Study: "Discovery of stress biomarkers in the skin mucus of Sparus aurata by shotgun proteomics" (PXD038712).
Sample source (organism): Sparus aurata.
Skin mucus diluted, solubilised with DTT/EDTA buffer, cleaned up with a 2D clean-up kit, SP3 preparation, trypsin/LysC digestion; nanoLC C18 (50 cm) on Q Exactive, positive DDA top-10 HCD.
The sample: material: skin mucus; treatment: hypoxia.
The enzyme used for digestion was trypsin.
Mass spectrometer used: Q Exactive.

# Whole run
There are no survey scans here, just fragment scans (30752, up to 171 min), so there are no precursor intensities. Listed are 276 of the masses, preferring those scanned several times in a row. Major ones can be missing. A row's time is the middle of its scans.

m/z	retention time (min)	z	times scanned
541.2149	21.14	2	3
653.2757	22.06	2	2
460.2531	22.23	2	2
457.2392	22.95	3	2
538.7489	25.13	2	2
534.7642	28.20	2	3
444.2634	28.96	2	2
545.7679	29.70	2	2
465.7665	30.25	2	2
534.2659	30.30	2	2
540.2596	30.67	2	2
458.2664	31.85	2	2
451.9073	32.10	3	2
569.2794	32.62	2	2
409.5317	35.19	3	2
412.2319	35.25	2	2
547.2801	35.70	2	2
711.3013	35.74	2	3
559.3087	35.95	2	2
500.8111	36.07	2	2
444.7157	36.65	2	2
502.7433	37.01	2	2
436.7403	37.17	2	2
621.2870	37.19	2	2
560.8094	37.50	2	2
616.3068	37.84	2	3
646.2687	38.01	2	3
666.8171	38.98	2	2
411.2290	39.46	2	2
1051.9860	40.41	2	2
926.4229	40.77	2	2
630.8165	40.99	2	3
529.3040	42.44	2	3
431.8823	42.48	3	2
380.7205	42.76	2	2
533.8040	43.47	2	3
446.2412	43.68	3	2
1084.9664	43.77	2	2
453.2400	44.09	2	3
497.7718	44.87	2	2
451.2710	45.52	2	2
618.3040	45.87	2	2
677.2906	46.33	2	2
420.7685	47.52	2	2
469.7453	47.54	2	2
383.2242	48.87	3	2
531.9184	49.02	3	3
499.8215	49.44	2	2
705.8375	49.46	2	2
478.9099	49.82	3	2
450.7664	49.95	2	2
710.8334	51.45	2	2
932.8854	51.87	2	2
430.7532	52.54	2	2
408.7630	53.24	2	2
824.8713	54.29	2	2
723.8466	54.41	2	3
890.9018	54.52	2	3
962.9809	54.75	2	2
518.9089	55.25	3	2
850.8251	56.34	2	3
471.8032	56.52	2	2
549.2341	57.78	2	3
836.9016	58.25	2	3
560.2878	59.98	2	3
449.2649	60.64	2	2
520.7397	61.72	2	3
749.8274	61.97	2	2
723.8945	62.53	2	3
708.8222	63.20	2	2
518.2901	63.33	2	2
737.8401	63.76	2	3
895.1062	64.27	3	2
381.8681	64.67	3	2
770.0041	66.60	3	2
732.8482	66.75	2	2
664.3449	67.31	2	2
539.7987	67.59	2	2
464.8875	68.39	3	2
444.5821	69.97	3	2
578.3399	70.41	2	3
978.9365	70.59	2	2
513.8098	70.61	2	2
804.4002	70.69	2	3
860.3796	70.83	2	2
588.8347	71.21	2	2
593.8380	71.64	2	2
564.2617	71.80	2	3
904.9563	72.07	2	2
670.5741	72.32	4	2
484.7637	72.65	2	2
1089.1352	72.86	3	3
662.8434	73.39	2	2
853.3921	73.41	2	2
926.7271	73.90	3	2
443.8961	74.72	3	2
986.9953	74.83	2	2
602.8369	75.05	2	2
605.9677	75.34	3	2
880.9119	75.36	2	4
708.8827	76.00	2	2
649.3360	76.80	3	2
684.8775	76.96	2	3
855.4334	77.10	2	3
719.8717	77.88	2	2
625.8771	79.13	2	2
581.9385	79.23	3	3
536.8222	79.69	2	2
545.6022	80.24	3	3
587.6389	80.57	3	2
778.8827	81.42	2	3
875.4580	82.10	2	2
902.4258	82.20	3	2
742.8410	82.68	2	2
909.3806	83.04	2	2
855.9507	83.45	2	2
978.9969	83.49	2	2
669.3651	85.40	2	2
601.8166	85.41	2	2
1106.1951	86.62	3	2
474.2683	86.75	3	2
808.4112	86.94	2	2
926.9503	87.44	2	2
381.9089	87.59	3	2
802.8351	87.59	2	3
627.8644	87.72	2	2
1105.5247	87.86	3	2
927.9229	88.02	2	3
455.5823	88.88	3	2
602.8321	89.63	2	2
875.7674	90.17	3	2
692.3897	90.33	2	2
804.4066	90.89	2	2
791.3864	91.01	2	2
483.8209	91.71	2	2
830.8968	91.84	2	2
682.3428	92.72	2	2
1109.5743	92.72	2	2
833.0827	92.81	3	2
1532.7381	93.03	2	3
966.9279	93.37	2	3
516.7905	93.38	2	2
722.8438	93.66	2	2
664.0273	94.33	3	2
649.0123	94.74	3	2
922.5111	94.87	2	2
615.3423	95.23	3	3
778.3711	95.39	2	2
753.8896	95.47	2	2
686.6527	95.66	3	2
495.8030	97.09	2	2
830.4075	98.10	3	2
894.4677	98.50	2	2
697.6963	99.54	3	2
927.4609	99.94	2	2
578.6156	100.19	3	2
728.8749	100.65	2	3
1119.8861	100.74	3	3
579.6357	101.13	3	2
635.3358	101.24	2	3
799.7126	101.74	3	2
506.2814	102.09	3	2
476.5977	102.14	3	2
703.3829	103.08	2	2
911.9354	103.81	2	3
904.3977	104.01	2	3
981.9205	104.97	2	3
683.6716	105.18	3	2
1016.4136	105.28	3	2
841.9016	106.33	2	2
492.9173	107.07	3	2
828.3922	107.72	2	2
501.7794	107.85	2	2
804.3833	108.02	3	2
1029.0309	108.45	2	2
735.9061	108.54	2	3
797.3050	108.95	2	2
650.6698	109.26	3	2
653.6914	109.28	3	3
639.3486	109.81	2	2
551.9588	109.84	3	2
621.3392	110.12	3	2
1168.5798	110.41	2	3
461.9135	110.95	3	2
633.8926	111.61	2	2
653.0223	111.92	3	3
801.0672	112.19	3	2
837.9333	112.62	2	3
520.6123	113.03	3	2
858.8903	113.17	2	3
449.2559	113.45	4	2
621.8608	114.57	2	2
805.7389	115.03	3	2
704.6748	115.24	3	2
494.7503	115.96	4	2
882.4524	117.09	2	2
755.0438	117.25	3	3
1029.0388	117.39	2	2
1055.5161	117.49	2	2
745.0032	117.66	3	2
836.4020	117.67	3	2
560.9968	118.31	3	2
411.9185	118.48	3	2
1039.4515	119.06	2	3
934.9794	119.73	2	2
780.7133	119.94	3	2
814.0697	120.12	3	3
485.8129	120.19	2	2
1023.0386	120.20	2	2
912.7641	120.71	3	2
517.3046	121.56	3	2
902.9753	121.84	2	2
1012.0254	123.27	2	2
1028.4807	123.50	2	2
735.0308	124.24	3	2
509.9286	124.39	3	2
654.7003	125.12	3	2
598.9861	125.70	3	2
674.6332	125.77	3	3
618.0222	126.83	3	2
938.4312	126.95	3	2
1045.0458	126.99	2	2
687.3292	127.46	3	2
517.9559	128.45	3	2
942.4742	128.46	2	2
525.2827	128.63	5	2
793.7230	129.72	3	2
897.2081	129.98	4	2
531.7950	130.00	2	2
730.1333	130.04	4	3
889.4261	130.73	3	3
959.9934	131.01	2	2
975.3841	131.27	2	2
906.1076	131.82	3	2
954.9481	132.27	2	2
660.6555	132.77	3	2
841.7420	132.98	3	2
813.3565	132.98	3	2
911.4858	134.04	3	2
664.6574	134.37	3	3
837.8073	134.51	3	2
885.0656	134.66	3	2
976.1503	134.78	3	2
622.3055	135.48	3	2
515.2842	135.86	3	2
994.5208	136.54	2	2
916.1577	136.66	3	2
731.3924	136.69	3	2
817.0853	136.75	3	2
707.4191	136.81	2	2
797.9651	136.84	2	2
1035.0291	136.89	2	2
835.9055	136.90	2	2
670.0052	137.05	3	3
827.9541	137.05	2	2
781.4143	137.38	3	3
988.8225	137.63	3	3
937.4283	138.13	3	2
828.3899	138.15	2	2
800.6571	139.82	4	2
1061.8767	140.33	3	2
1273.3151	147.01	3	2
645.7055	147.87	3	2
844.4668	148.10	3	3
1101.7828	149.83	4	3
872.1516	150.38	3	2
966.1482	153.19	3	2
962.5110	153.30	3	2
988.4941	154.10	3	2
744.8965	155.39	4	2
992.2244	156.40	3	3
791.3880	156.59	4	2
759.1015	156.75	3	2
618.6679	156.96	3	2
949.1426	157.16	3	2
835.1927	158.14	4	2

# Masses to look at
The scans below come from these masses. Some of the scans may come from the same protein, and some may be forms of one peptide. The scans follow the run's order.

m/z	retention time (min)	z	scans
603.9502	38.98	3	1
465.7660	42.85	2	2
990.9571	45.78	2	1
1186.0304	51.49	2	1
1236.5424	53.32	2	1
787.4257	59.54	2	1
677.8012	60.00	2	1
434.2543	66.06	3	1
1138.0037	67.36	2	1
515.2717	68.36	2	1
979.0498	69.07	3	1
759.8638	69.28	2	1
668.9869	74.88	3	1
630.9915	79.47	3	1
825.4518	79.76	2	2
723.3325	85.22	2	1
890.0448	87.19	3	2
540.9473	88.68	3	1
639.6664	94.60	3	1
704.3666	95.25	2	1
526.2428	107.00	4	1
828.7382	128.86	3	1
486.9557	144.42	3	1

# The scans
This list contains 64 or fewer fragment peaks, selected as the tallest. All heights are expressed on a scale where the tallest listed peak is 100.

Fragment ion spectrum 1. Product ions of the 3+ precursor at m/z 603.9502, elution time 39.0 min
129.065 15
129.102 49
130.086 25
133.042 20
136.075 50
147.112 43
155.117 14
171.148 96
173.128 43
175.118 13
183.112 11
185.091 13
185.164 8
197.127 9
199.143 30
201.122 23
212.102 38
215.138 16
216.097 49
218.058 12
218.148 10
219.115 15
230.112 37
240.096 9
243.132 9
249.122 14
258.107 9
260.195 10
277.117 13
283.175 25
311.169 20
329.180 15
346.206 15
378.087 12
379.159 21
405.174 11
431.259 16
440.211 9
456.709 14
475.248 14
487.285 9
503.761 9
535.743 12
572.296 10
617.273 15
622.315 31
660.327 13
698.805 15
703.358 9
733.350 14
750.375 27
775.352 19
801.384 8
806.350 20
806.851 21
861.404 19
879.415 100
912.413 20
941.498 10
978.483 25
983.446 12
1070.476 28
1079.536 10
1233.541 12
Interpreted peaks: 147.112 = y1 +K; 260.195 = y2 +L; 431.259 = y4 +GN; 660.327 = y6 +ND; 775.352 = y7 +D; 912.413 = y8 +H; 456.709 = y8++; 983.446 = y9 +A; 1070.476 = y10 +S; 535.743 = y10++; 1233.541 = y11 +Y; 617.273 = y11++; 698.805 = y12++ +Y; 806.350 = y14++ +TN; 199.143 = b2 +VV; 129.102 = y1-H2O; 130.086 = y1-NH3; 171.148 = a2; 379.159 = internal TNY; 136.075 = imm(Y); 806.851 = y14++ M+1
Top candidate: VVTNYYSAHDNDGNLK (99%)
From: protein-glutamine gamma-glutamyltransferase (f13a1b, A0A671W3B8)

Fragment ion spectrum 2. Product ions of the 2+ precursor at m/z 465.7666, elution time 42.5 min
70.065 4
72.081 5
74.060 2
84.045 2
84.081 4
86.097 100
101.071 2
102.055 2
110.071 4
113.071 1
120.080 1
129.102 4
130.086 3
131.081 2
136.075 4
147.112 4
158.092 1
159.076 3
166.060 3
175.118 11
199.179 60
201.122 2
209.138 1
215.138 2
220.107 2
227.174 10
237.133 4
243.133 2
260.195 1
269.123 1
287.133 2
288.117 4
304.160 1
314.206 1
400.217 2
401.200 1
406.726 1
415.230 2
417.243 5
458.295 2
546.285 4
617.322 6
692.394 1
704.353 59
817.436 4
Interpreted peaks: 175.118 = y1 +R; 304.160 = y2 +E; 417.243 = y3 +I; 546.285 = y4 +E; 617.322 = y5 +A; 704.353 = y6 +S; 817.436 = y7 +I; 227.174 = b2 +LI; 314.206 = b3 +S; 158.092 = y1-NH3; 287.133 = y2-NH3; 400.217 = y3-NH3; 199.179 = a2; 131.081 = internal SA-CO; 159.076 = internal SA; 201.122 = internal IS; 215.138 = internal EI-CO; 243.133 = internal EI; 288.117 = internal SAE; 401.200 = internal ISAE; 84.045 = imm(E-H2O); 86.097 = imm(L/I); 102.055 = imm(E)
Top candidate: LISAEIER (99%)
From: KH domain-containing, RNA-binding, signal transduction-associated protein 1 (KHDRBS1, A0A671XDZ3)

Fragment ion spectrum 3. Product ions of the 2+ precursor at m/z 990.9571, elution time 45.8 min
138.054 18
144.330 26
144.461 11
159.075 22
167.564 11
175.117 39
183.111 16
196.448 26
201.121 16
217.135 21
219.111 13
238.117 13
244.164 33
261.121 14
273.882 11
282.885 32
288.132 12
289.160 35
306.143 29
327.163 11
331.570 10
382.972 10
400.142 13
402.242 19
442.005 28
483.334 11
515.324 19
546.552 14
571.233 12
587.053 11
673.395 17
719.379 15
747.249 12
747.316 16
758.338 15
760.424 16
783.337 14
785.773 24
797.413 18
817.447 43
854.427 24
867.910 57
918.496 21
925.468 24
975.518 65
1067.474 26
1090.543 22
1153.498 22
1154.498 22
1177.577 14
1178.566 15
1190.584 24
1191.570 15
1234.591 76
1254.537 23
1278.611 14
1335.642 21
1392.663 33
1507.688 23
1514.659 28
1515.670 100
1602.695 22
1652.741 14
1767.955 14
Interpreted peaks: 175.117 = y1 +R; 289.160 = y2 +N; 402.242 = y3 +L; 515.324 = y4 +L; 673.395 = y6 +GT; 760.424 = y7 +S; 817.447 = y8 +G; 918.496 = y9 +T; 975.518 = y10 +G; 1090.543 = y11 +D; 1177.577 = y12 +S; 1234.591 = y13 +G; 1335.642 = y14 +T; 1392.663 = y15 +G; 1507.688 = y16 +D; 201.121 = b2 +VT; 747.316 = b8; 183.111 = b2-H2O; 571.233 = b6-H2O
Top candidate: VTEGSDGTGSDGTGSGTLLNR (99%)
From: a variant or close relative of NACHT domain-containing protein (A0A671XH63)

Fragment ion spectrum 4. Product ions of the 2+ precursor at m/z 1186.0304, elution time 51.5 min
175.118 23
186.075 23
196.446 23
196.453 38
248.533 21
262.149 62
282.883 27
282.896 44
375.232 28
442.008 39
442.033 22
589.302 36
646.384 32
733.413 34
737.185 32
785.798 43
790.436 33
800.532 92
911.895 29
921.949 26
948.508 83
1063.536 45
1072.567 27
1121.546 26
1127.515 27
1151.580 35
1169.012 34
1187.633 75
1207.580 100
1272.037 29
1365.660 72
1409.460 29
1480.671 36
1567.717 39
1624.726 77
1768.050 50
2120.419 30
Interpreted peaks: 175.118 = y1 +R; 262.149 = y2 +S; 375.232 = y3 +L; 646.384 = y6 +GTL; 733.413 = y7 +S; 790.436 = y8 +G; 948.508 = y10 +GT; 1063.536 = y11 +D; 1207.580 = y13 +GS; 1365.660 = y15 +GT; 1480.671 = y16 +D; 1567.717 = y17 +S; 1624.726 = y18 +G
Top candidate: VTEGSDGTGSDGTGSDGTGSGTLLSR (99%)
From: NACHT domain-containing protein (A0A671XH63)

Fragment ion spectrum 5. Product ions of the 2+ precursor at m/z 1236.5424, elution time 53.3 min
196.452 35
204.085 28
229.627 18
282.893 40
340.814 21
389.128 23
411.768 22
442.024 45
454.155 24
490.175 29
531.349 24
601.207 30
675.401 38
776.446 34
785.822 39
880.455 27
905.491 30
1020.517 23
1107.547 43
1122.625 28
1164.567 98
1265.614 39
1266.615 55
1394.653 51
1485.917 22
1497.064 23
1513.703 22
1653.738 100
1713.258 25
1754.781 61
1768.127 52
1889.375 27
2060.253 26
Interpreted peaks: 531.349 = y5; 675.401 = y7 +GS; 776.446 = y8 +T; 905.491 = y9 +E; 1020.517 = y10 +D; 1107.547 = y11 +S; 1164.567 = y12 +G; 1265.614 = y13 +T; 1394.653 = y14 +E; 1653.738 = y17 +GSD; 1754.781 = y18 +T; 389.128 = internal EGSD; 1266.615 = y13 M+1
Top candidate: VTEGSDETGSDETGSDETGSGTLLK (90%)
From: a variant or close relative of NACHT domain-containing protein (A0A671XH63)

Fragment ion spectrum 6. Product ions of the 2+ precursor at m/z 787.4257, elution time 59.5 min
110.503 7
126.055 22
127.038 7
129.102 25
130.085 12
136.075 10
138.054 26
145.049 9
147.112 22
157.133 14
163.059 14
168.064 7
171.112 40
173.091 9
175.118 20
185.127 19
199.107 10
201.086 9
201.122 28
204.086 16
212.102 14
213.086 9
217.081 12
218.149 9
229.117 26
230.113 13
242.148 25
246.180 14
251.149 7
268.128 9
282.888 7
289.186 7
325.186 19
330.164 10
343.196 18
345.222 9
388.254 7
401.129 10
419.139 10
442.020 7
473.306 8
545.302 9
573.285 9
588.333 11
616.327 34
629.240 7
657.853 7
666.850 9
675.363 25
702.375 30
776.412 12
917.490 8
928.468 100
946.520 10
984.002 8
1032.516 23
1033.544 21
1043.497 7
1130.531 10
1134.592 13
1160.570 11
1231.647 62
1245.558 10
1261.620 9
Interpreted peaks: 147.112 = y1 +K; 246.180 = y2 +V; 473.306 = y4 +QV; 588.333 = y5 +D; 675.363 = y6 +S; 776.412 = y7 +T; 946.520 = y9 +GL; 1033.544 = y10 +S; 1134.592 = y11 +T; 1231.647 = y12 +P; 616.327 = y12++; 666.850 = y13++ +T; 702.375 = y14++ +A; 171.112 = b2 +IG; 242.148 = b3 +A; 343.196 = b4 +T; 129.102 = y1-H2O; 130.085 = y1-NH3; 325.186 = b4-H2O; 212.102 = internal GAT-H2O; 230.113 = internal GAT
Top candidate: IGATPTSGLTSDQVVK (99%)
From: PATJ crumbs cell polarity complex component (PATJ, A0A671VM29)
Looks chimeric with: LAETQDEISAEVAAK, charge 2, m/z 787.90; its peaks: 185.127 = b2; 218.149 = y2; 289.186 = y3; 388.254 = y4; 917.490 = y9; 1032.516 = y10; 1160.570 = y11; 1261.620 = y12

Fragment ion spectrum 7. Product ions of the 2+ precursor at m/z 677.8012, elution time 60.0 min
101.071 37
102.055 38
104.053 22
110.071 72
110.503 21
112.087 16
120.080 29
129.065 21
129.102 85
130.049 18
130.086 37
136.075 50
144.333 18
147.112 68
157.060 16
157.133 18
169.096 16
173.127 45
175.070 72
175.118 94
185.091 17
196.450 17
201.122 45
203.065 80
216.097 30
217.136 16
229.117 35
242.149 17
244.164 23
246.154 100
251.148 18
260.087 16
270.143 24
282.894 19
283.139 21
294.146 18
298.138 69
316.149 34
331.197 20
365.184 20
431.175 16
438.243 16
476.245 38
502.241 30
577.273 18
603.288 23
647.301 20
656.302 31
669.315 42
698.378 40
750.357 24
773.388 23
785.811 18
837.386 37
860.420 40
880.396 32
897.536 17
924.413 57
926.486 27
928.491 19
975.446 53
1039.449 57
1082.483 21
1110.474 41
Interpreted peaks: 147.112 = y1 +K; 294.146 = y2 +M[+15.9949]; 365.184 = y3 +A; 502.241 = y4 +H; 603.288 = y5 +T; 750.357 = y6 +F; 837.386 = y7 +S; 924.413 = y8 +S; 1039.449 = y9 +D; 203.065 = b2 +DS; 316.149 = b3 +L; 431.175 = b4 +D; 129.102 = y1-H2O; 130.086 = y1-NH3; 438.243 = y4-CH4SO; 773.388 = y7-CH4SO; 860.420 = y8-CH4SO; 975.446 = y9-CH4SO; 298.138 = b3-H2O; 175.070 = a2; 104.053 = imm(M); 110.071 = imm(H); 120.080 = imm(F)
Top candidate: DSLDSSFTHAM[+15.9949]K (99%)
From: KH domain-containing, RNA-binding, signal transduction-associated protein 1 (KHDRBS1, A0A671XDZ3)

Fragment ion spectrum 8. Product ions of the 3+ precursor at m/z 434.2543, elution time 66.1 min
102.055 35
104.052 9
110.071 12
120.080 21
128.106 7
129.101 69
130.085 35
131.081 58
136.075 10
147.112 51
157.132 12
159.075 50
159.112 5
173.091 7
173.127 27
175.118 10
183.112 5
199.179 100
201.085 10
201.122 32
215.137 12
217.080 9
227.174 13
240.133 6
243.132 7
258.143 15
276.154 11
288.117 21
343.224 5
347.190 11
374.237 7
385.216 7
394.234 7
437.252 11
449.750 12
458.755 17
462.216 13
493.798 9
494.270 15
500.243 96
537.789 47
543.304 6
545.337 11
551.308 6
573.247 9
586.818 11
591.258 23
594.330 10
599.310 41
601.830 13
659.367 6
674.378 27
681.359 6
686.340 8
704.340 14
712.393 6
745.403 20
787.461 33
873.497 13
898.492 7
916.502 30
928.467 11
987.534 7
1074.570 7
Against scan 2, the neutral mass is about 370.22 Da heavier. Recurring here: that scan's b2. Shifted by that mass: that scan's y1 to 545.337 (y4 here), y2 to 674.378 (y5 here), y3 to 787.461 (y6 here), y4 to 916.502 (y7 here), y5 to 987.534 (y8 here).
Interpreted peaks: 147.112 = y1 +K; 276.154 = y2 +E; 545.337 = y4 +RI; 674.378 = y5 +E; 787.461 = y6 +I; 394.234 = y6++; 916.502 = y7 +E; 458.755 = y7++; 987.534 = y8 +A; 494.270 = y8++; 1074.570 = y9 +S; 537.789 = y9++; 594.330 = y10++ +I; 227.174 = b2 +LI; 129.101 = y1-H2O; 130.085 = y1-NH3; 258.143 = y2-H2O; 898.492 = y7-H2O; 449.750 = y7-H2O++; 199.179 = a2; 288.117 = internal SAE; 102.055 = imm(E)
Top candidate: LISAEIERIEK (99%)
From: KH domain-containing, RNA-binding, signal transduction-associated protein 1 (KHDRBS1, A0A671XDZ3)
Looks chimeric with: RLDDVLEDAEK, charge 3, m/z 434.89; its peaks: 347.190 = y3; 385.216 = b3; 462.216 = y4; 500.243 = b4; 591.258 = y5; 599.310 = b5; 704.340 = y6; 712.393 = b6

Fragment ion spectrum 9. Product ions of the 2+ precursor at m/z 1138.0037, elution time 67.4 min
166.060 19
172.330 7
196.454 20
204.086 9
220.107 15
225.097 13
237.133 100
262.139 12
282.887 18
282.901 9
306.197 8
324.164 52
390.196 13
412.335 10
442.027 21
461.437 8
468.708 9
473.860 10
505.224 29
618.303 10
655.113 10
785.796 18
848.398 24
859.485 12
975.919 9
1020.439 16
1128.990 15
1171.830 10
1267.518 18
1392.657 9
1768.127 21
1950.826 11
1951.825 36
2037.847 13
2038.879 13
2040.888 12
Interpreted peaks: 262.139 = y2 +DK; 390.196 = y3 +Q; 505.224 = y4 +D; 618.303 = y5 +I; 848.398 = y7 +TE; 1267.518 = y10 +C[+57.0215]C[+57.0215]V; 1950.826 = y17; 975.919 = y17++; 2037.847 = y18 +S; 237.133 = b2 +VH; 324.164 = b3 +S; 1128.990 = precursor-NH3++; 225.097 = internal HS; 1951.825 = y17 M+1
Top candidate: VHSPSGALEEC[+57.0215]C[+57.0215]VTEIDQDK isolated at M+1 (90%)
From: Filamin A (flna, A0A671TL89)

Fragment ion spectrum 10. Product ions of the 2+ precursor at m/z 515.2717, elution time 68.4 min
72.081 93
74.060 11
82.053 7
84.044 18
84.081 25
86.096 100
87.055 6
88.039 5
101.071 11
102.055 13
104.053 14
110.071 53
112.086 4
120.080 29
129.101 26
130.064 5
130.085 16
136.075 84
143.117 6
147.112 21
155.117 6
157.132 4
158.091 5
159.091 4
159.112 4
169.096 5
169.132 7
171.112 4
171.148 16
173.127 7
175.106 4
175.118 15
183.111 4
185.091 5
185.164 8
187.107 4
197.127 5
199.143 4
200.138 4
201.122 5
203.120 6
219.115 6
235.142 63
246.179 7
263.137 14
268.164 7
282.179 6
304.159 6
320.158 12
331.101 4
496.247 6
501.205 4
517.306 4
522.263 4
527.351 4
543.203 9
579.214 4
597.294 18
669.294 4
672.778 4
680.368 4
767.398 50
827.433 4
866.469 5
Interpreted peaks: 175.118 = y1 +R; 496.247 = y4 +SFS; 597.294 = y5 +T; 767.398 = y7 +GI; 866.469 = y8 +V; 263.137 = b2 +YV; 320.158 = b3 +G; 158.091 = y1-NH3; 235.142 = a2; 143.117 = internal GI-CO; 171.112 = internal GI; 72.081 = imm(V); 74.060 = imm(T); 86.096 = imm(L/I); 112.086 = imm(R-NH3); 120.080 = imm(F); 136.075 = imm(Y)
Top candidate: YVGITSFSR (99%)
From: Lumican (LUM, A0A671VMD3)

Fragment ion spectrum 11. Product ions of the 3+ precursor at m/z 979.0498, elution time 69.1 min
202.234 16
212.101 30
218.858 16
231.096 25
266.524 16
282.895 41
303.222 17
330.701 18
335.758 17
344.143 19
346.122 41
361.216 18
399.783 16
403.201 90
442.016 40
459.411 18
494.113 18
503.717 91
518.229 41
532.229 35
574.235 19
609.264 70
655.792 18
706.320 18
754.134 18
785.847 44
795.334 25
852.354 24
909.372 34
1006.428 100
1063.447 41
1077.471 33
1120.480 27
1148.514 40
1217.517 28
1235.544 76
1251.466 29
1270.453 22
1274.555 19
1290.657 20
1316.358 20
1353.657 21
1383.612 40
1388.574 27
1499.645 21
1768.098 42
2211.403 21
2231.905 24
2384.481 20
Interpreted peaks: 403.201 = y4; 518.229 = y5 +N[+0.9840]; 795.334 = y7 +YN; 852.354 = y8 +G; 909.372 = y9 +G; 1006.428 = y10 +P; 503.717 = y10++; 1063.447 = y11 +G; 532.229 = y11++; 1120.480 = y12 +G; 1217.517 = y13 +P; 609.264 = y13++; 1274.555 = y14 +G; 1388.574 = y16 +GG; 212.101 = internal GGP
Top candidate: YGDGPYNC[+57.0215]NGGDGGYGGGPGGPGGYNN[+0.9840]GGNR (90%)
From: Heterogeneous nuclear ribonucleoprotein A1b (HNRNPA1L2, A0A671X7L2)

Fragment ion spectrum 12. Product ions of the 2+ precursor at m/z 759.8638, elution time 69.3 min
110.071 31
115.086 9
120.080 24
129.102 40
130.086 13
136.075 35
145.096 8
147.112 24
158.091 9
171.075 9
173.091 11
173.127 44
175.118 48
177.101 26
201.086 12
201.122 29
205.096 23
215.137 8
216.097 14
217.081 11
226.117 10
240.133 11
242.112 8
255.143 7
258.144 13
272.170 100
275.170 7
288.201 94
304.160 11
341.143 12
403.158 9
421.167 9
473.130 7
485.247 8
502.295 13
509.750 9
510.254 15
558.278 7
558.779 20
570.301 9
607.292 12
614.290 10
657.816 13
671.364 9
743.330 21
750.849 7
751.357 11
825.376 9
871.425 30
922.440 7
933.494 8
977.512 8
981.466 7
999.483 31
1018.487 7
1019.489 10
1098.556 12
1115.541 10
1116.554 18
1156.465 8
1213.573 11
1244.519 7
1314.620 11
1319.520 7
Interpreted peaks: 175.118 = y1 +R; 485.247 = y3 +YF; 614.290 = y4 +E; 743.330 = y5 +E; 871.425 = y6 +K; 999.483 = y7 +Q; 1098.556 = y8 +V; 1213.573 = y9 +D; 607.292 = y9++; 1314.620 = y10 +T; 657.816 = y10++; 205.096 = b2 +GF; 421.167 = b4 +TD; 158.091 = y1-NH3; 981.466 = y7-H2O; 403.158 = b4-H2O; 177.101 = a2; 750.849 = precursor-H2O++; 120.080 = imm(F); 136.075 = imm(Y); 751.357 = precursor-H2O++ M+1
Top candidate: GFTDVQKEEYFR (99%)
From: NACHT domain-containing protein (A0A671XH63)

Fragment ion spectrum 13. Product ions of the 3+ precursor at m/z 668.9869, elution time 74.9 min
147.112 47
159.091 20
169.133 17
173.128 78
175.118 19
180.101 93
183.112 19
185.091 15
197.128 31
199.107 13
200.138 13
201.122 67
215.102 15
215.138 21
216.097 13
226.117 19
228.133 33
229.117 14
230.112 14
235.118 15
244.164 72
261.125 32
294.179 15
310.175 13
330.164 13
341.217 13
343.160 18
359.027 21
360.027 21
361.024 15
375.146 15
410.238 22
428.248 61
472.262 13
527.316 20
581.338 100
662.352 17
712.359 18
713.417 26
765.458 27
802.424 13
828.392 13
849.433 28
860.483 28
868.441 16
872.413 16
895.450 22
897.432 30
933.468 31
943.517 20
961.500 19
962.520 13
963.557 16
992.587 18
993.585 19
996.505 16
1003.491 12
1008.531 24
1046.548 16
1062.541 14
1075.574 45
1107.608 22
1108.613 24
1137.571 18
Interpreted peaks: 147.112 = y1 +K; 244.164 = y2 +P; 802.424 = y7; 933.468 = y8 +M; 1046.548 = y9 +I; 215.102 = b2 +[+42.0106]-AT; 343.160 = b3 +Q
Top candidate: [+42.0106]-ATQDGSEEVIMETEAKPK (90%)
From: Ubiquitin family domain containing 1 (UBFD1, A0A671UF78)
Looks chimeric with: IM[+15.9949]NTFSVVPSPK, charge 2, m/z 668.35; its peaks: 261.125 = b2; 428.248 = y4; 527.316 = y5; 713.417 = y7; 860.483 = y8; 1075.574 = y10

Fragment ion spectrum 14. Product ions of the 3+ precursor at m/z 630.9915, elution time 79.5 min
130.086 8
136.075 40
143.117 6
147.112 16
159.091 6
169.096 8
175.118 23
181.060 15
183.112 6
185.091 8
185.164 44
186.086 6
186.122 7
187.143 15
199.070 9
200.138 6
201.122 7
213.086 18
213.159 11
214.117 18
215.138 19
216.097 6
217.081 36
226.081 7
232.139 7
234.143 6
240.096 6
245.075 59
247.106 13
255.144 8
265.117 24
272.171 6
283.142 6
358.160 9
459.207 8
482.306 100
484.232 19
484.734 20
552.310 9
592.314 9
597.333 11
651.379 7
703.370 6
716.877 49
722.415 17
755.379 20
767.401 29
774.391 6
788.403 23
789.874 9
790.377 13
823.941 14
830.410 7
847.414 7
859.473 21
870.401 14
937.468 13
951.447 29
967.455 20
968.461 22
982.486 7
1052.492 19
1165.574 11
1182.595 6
Interpreted peaks: 175.118 = y1 +R; 272.171 = y2 +P; 482.306 = y4 +PL; 597.333 = y5 +D; 937.468 = y8 +PQD; 716.877 = y12++; 767.401 = y13++ +T; 823.941 = y14++ +I; 245.075 = b2 +DE; 358.160 = b3 +I; 459.207 = b4 +T; 255.144 = y2-NH3; 217.081 = a2
Top candidate: DEITPERIPQDDPLPR (99%)
From: GTPase-activating protein and VPS9 domain-containing protein 1 (GAPVD1, A0A671UMW0)
Looks chimeric with: EYPDYNFVGR, charge 2, m/z 630.29; its peaks: 232.139 = y2; 592.314 = y5; 755.379 = y6; 870.401 = y7; 967.455 = y8

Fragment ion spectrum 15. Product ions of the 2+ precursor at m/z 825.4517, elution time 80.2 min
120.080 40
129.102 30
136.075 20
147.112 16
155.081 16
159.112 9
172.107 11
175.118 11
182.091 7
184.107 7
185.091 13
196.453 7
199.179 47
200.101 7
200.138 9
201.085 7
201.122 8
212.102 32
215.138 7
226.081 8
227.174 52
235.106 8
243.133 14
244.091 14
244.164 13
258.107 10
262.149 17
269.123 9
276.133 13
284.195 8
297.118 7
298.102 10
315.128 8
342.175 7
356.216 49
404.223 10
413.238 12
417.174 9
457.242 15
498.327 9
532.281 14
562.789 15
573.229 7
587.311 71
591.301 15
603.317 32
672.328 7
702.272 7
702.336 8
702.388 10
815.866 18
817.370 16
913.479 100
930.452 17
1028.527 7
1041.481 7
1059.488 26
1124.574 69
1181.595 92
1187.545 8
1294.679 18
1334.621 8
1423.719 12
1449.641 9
Interpreted peaks: 175.118 = y1 +R; 404.223 = y3 +QT; 532.281 = y4 +Q; 603.317 = y5 +A; 702.388 = y6 +V; 913.479 = y8 +PN; 457.242 = y8++; 1124.574 = y10 +PN; 562.789 = y10++; 1181.595 = y11 +G; 591.301 = y11++; 1294.679 = y12 +L; 1423.719 = y13 +E; 227.174 = b2 +LL; 356.216 = b3 +E; 199.179 = a2; 155.081 = internal GP; 172.107 = internal AQ-CO; 184.107 = internal PN-CO; 200.101 = internal AQ; 212.102 = internal PN; 215.138 = internal LE-CO; 243.133 = internal LE; 269.123 = internal GPN; 413.238 = internal LELG
Top candidate: LLELGPNPNVAQQTR (99%)
From: Coatomer subunit alpha (COPA, A0A671W9R9)

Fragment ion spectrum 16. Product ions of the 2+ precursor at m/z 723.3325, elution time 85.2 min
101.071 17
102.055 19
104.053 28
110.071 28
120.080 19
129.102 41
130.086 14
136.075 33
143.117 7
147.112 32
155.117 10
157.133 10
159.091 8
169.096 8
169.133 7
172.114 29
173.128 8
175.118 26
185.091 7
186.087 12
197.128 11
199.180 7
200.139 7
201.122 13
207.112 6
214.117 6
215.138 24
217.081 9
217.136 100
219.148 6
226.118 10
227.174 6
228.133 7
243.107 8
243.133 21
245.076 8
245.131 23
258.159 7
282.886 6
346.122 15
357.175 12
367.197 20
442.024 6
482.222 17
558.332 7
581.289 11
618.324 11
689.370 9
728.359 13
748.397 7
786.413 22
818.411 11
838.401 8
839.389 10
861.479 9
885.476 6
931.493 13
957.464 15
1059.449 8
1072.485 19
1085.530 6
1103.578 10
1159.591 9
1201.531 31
Interpreted peaks: 147.112 = y1 +K; 367.197 = y3 +GY; 482.222 = y4 +D; 581.289 = y5 +V; 728.359 = y6 +F; 957.464 = y8 +TQ; 1072.485 = y9 +D; 1201.531 = y10 +E; 245.131 = b2 +ML; 129.102 = y1-H2O; 130.086 = y1-NH3; 838.401 = y7-H2O; 839.389 = y7-NH3; 217.136 = a2; 215.138 = internal LE-CO; 217.081 = internal DT; 243.133 = internal LE; 245.076 = internal ED; 346.122 = internal EDT; 101.071 = imm(Q); 102.055 = imm(E); 104.053 = imm(M); 120.080 = imm(F); 136.075 = imm(Y)
Top candidate: MLEDTQFVDGYK (99%)
From: GTPase-activating protein and VPS9 domain-containing protein 1 (GAPVD1, A0A671UMW0)
Looks chimeric with: VGGQTALEMGLVNR, charge 2, m/z 722.88; its peaks: 175.118 = y1; 214.117 = b3; 558.332 = y5; 689.370 = y6; 818.411 = y7; 931.493 = y8; 1103.578 = y10

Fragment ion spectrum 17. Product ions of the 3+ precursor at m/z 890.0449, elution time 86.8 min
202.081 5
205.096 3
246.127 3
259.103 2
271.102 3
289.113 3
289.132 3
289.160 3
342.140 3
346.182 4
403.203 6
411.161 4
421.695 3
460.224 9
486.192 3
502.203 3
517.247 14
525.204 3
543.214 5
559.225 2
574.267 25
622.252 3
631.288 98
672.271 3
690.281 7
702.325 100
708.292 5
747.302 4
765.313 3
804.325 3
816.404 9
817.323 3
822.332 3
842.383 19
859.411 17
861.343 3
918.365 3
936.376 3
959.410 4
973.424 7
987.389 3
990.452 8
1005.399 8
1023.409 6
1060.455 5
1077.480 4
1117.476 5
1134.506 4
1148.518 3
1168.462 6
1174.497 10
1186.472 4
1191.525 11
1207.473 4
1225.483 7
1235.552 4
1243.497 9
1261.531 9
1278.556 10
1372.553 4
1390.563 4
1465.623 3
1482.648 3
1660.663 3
Interpreted peaks: 990.452 = b8; 1077.480 = b9 +S; 1148.518 = b10 +A; 1235.552 = b11 +S; 559.225 = b5-H2O; 973.424 = b8-NH3; 1060.455 = b9-NH3; 1660.663 = b16-H2O; 246.127 = a2
Top candidate: C[+57.0215]ITSDWVQSASPGDSSC[+57.0215]PQC[+57.0215]GVNVG (45%)
From: a variant or close relative of NACHT domain-containing protein (A0A671XH63), if the peptide is right

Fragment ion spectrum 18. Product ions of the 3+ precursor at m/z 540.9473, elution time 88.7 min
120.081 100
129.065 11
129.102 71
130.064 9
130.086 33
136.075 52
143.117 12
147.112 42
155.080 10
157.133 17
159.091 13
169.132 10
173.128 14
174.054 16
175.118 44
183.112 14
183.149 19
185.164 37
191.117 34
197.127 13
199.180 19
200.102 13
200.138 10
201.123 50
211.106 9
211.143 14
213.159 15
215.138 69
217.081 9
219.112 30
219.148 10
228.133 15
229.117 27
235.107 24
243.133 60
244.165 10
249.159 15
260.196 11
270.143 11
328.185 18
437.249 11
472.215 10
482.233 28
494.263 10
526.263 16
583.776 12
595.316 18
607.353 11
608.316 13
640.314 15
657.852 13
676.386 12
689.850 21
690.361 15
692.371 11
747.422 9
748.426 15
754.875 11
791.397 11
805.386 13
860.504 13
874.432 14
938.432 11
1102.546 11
Interpreted peaks: 147.112 = y1 +K; 791.397 = y7; 938.432 = y8 +M[+15.9949]; 526.263 = y9++ +I; 583.776 = y10++ +D; 640.314 = y11++ +I; 689.850 = y12++ +V; 243.133 = b2 +IE; 129.102 = y1-H2O; 130.086 = y1-NH3; 874.432 = y8-CH4SO; 494.263 = y9-CH4SO++; 1102.546 = y10-CH4SO; 608.316 = y11-CH4SO++; 657.852 = y12-CH4SO++; 215.138 = a2; 328.185 = internal VID
Top candidate: IEVIDIM[+15.9949]TDRNTGK (99%)
From: Heterogeneous nuclear ribonucleoprotein A1b (HNRNPA1L2, A0A671X7L2)

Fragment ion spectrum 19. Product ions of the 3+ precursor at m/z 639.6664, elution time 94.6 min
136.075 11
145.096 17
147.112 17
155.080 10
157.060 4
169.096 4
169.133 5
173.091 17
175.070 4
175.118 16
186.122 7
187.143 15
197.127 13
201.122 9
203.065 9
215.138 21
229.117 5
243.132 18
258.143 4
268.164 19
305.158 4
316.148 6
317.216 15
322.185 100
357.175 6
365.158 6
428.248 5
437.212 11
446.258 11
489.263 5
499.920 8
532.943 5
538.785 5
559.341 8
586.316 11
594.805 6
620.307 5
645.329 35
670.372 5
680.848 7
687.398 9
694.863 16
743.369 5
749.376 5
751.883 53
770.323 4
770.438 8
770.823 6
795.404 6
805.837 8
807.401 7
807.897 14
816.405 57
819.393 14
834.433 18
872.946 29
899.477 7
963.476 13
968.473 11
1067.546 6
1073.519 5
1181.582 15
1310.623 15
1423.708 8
Interpreted peaks: 175.118 = y1 +R; 322.185 = y2 +F; 437.212 = y3 +D; 819.393 = y7; 594.805 = y10++ +NVR; 645.329 = y11++ +T; 694.863 = y12++ +V; 751.883 = y13++ +N; 816.405 = y14++ +E; 872.946 = y15++ +L; 173.091 = b2 +AT; 305.158 = y2-NH3; 743.369 = y13-NH3++; 807.401 = y14-H2O++; 807.897 = y14-NH3++; 155.080 = b2-H2O; 268.164 = b3-H2O; 145.096 = a2; 187.143 = internal TL-CO; 197.127 = internal TL-H2O; 201.122 = internal VT; 215.138 = internal TL; 243.132 = internal LE; 357.175 = internal LEN
Top candidate: ATLENVTNVRPLGDDFR (99%)
From: CXXC motif containing zinc binding protein (CZIB, A0A671UP49)

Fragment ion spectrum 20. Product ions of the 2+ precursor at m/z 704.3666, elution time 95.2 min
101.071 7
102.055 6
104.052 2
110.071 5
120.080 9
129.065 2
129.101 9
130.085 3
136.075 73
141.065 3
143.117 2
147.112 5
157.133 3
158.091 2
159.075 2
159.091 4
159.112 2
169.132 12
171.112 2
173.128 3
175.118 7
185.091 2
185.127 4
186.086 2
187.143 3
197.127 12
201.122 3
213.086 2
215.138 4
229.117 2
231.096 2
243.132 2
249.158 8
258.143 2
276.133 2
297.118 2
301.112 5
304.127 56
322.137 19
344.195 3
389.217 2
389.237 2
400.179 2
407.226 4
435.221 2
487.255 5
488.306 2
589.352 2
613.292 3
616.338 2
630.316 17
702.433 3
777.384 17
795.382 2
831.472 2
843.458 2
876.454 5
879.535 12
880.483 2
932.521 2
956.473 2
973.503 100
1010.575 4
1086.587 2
Interpreted peaks: 175.118 = y1 +R; 630.316 = y5; 777.384 = y6 +F; 876.454 = y7 +V; 973.503 = y8 +P; 487.255 = y8++; 1086.587 = y9 +I; 159.075 = b2 +GT; 322.137 = b3 +Y; 435.221 = b4 +I; 158.091 = y1-NH3; 613.292 = y5-NH3; 956.473 = y8-NH3; 141.065 = b2-H2O; 304.127 = b3-H2O; 407.226 = a4; 169.132 = internal PV-CO; 197.127 = internal PV; 344.195 = internal PVF; 101.071 = imm(Q); 102.055 = imm(E); 120.080 = imm(F); 136.075 = imm(Y)
Top candidate: GTYIPVFPTQER (99%)
From: protein-glutamine gamma-glutamyltransferase (f13a1b, A0A671W3B8)

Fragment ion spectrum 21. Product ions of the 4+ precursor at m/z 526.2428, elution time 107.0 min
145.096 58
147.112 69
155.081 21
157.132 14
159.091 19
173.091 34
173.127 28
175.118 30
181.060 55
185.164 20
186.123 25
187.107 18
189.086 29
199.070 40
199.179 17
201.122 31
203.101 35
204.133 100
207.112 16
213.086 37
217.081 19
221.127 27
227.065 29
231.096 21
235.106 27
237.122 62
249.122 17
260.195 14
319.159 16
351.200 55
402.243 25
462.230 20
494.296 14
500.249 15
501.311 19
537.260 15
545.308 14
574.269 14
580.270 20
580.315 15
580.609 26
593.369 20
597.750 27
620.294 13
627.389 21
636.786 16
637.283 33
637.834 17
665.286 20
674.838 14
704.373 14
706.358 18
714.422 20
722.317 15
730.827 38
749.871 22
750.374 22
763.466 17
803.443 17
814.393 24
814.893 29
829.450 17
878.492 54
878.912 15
Interpreted peaks: 147.112 = y1 +K; 204.133 = y2 +G; 351.200 = y3 +F; 706.358 = y11++; 749.871 = y12++ +S; 500.249 = y12+++; 814.393 = y13++ +E; 878.912 = y14++ +E; 186.123 = y2-H2O; 187.107 = y2-NH3; 462.230 = y4-NH3; 227.065 = b2-H2O; 597.750 = b10-H2O++; 217.081 = a2; 750.374 = y12++ M+1; 814.893 = y13++ M+1
Top candidate: EDTEESHLRDYFTQFGK (99%)
From: Heterogeneous nuclear ribonucleoprotein A1b (HNRNPA1L2, A0A671X7L2)

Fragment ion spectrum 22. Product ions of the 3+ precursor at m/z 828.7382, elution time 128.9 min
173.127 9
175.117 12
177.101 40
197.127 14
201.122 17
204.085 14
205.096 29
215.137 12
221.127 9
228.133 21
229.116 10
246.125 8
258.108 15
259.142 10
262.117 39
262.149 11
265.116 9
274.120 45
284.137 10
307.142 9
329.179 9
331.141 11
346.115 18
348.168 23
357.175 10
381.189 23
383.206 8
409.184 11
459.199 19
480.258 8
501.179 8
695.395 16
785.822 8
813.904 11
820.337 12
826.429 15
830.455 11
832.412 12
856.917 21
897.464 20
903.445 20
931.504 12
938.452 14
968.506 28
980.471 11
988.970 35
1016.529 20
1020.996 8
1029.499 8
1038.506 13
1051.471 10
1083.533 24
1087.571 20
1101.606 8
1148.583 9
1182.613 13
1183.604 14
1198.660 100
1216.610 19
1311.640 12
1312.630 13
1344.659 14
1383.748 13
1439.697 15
Interpreted peaks: 695.395 = y6; 826.429 = y7 +M; 897.464 = y8 +A; 968.506 = y9 +A; 1083.533 = y10 +D; 1311.640 = y12 +EV; 1439.697 = y13 +Q; 856.917 = y16++ +SSV; 938.452 = y17++ +Y; 988.970 = y18++ +T; 1038.506 = y19++ +V; 205.096 = b2 +GF; 262.117 = b3 +G; 409.184 = b4 +F; 1029.499 = y19-H2O++; 177.101 = a2; 381.189 = a4; 258.108 = internal DAA; 274.120 = internal AAM; 357.175 = internal VQE
Top candidate: GFGFVTYSSVQEVDAAMSARPHK (99%)
From: Heterogeneous nuclear ribonucleoprotein A1b (HNRNPA1L2, A0A671X7L2)

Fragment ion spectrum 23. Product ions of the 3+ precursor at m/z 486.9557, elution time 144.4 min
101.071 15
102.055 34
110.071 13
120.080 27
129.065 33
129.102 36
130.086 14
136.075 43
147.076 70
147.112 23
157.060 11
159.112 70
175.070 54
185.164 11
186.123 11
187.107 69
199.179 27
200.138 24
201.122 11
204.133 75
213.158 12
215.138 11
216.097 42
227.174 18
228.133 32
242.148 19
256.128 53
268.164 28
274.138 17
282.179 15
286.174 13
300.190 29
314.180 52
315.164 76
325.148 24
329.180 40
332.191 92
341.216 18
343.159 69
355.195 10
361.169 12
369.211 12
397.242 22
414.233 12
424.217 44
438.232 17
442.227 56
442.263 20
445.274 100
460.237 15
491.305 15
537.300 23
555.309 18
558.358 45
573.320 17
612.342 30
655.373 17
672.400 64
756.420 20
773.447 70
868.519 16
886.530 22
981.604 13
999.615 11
Interpreted peaks: 147.112 = y1 +K; 204.133 = y2 +G; 332.191 = y3 +Q; 445.274 = y4 +I; 558.358 = y5 +L; 672.400 = y6 +N; 773.447 = y7 +T; 886.530 = y8 +L; 999.615 = y9 +L; 175.070 = b2 +SS; 274.138 = b3 +V; 361.169 = b4 +S; 460.237 = b5 +V; 573.320 = b6 +L; 129.102 = y1-H2O; 130.086 = y1-NH3; 186.123 = y2-H2O; 187.107 = y2-NH3; 314.180 = y3-H2O; 315.164 = y3-NH3; 655.373 = y6-NH3; 756.420 = y7-NH3; 868.519 = y8-H2O; 981.604 = y9-H2O; 491.305 = y9-H2O++; 157.060 = b2-H2O; 256.128 = b3-H2O; 343.159 = b4-H2O; 442.227 = b5-H2O; 555.309 = b6-H2O; 147.076 = a2; 185.164 = internal VL-CO; 199.179 = internal LL-CO; 200.138 = internal NL-CO; 213.158 = internal VL; 215.138 = internal LT; 216.097 = internal TN; 227.174 = internal LL; 228.133 = internal NL; 242.148 = internal IQ; 268.164 = internal VSV-H2O; 282.179 = internal SVL-H2O; 286.174 = internal VSV; 300.190 = internal SVL; 329.180 = internal LTN; 341.216 = internal NLI; 442.263 = internal LLTN; 101.071 = imm(Q)
Top candidate: SSVSVLLTNLIQGK (99%)
From: NACHT domain-containing protein (A0A671XH63)

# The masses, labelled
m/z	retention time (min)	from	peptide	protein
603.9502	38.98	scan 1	VVTNYYSAHDNDGNLK	f13a1b
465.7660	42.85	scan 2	LISAEIER	KHDRBS1
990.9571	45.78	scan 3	VTEGSDGTGSDGTGSGTLLNR	a variant or close relative of NACHT domain-containing protein (A0A671XH63)
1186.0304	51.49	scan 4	VTEGSDGTGSDGTGSDGTGSGTLLSR	NACHT domain-containing protein (A0A671XH63)
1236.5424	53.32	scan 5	VTEGSDETGSDETGSDETGSGTLLK	a variant or close relative of NACHT domain-containing protein (A0A671XH63)
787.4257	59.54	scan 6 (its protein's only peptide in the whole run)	IGATPTSGLTSDQVVK	PATJ (rests on one peptide)
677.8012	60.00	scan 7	DSLDSSFTHAM[+15.9949]K	KHDRBS1
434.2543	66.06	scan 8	LISAEIERIEK	KHDRBS1
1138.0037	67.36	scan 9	VHSPSGALEEC[+57.0215]C[+57.0215]VTEIDQDK isolated at M+1	flna
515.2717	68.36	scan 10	YVGITSFSR	LUM
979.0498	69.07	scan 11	YGDGPYNC[+57.0215]NGGDGGYGGGPGGPGGYNN[+0.9840]GGNR	HNRNPA1L2
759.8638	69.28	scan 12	GFTDVQKEEYFR	NACHT domain-containing protein (A0A671XH63)
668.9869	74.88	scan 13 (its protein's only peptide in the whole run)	[+42.0106]-ATQDGSEEVIMETEAKPK	UBFD1 (rests on one peptide)
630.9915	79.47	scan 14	DEITPERIPQDDPLPR	GAPVD1
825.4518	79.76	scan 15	LLELGPNPNVAQQTR	COPA
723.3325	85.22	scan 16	MLEDTQFVDGYK	GAPVD1
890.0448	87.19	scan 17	C[+57.0215]ITSDWVQSASPGDSSC[+57.0215]PQC[+57.0215]GVNVG (only a guess)	a variant or close relative of NACHT domain-containing protein (A0A671XH63), if the peptide is right
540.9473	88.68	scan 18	IEVIDIM[+15.9949]TDRNTGK	HNRNPA1L2
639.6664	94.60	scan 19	ATLENVTNVRPLGDDFR	CZIB
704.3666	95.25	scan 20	GTYIPVFPTQER	f13a1b
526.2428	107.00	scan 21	EDTEESHLRDYFTQFGK	HNRNPA1L2
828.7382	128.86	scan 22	GFGFVTYSSVQEVDAAMSARPHK	HNRNPA1L2
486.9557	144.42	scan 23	SSVSVLLTNLIQGK	NACHT domain-containing protein (A0A671XH63)

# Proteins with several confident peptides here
- Scans 1 and 20: 2 peptides of protein-glutamine gamma-glutamyltransferase (f13a1b, A0A671W3B8). These scans cover residues 134-145 and 353-368 of its 742 residues.
- Scans 2, 7 and 8: 3 peptides of KH domain-containing, RNA-binding, signal transduction-associated protein 1 (KHDRBS1, A0A671XDZ3). These scans cover residues 40-62 of its 383 residues.
- Scans 3, 4, 5, 12 and 23: 5 peptides of NACHT domain-containing protein (A0A671XH63) or of its close relatives. Scan 17 may belong here too.
- Scans 11, 18, 21 and 22: 4 peptides of Heterogeneous nuclear ribonucleoprotein A1b (HNRNPA1L2, A0A671X7L2). These scans cover residues 55-77, 113-143 and 219-249 of its 344 residues.
- Scans 14 and 16: 2 peptides of GTPase-activating protein and VPS9 domain-containing protein 1 (GAPVD1, A0A671UMW0). These scans cover residues 76-87 and 1029-1044 of its 1485 residues.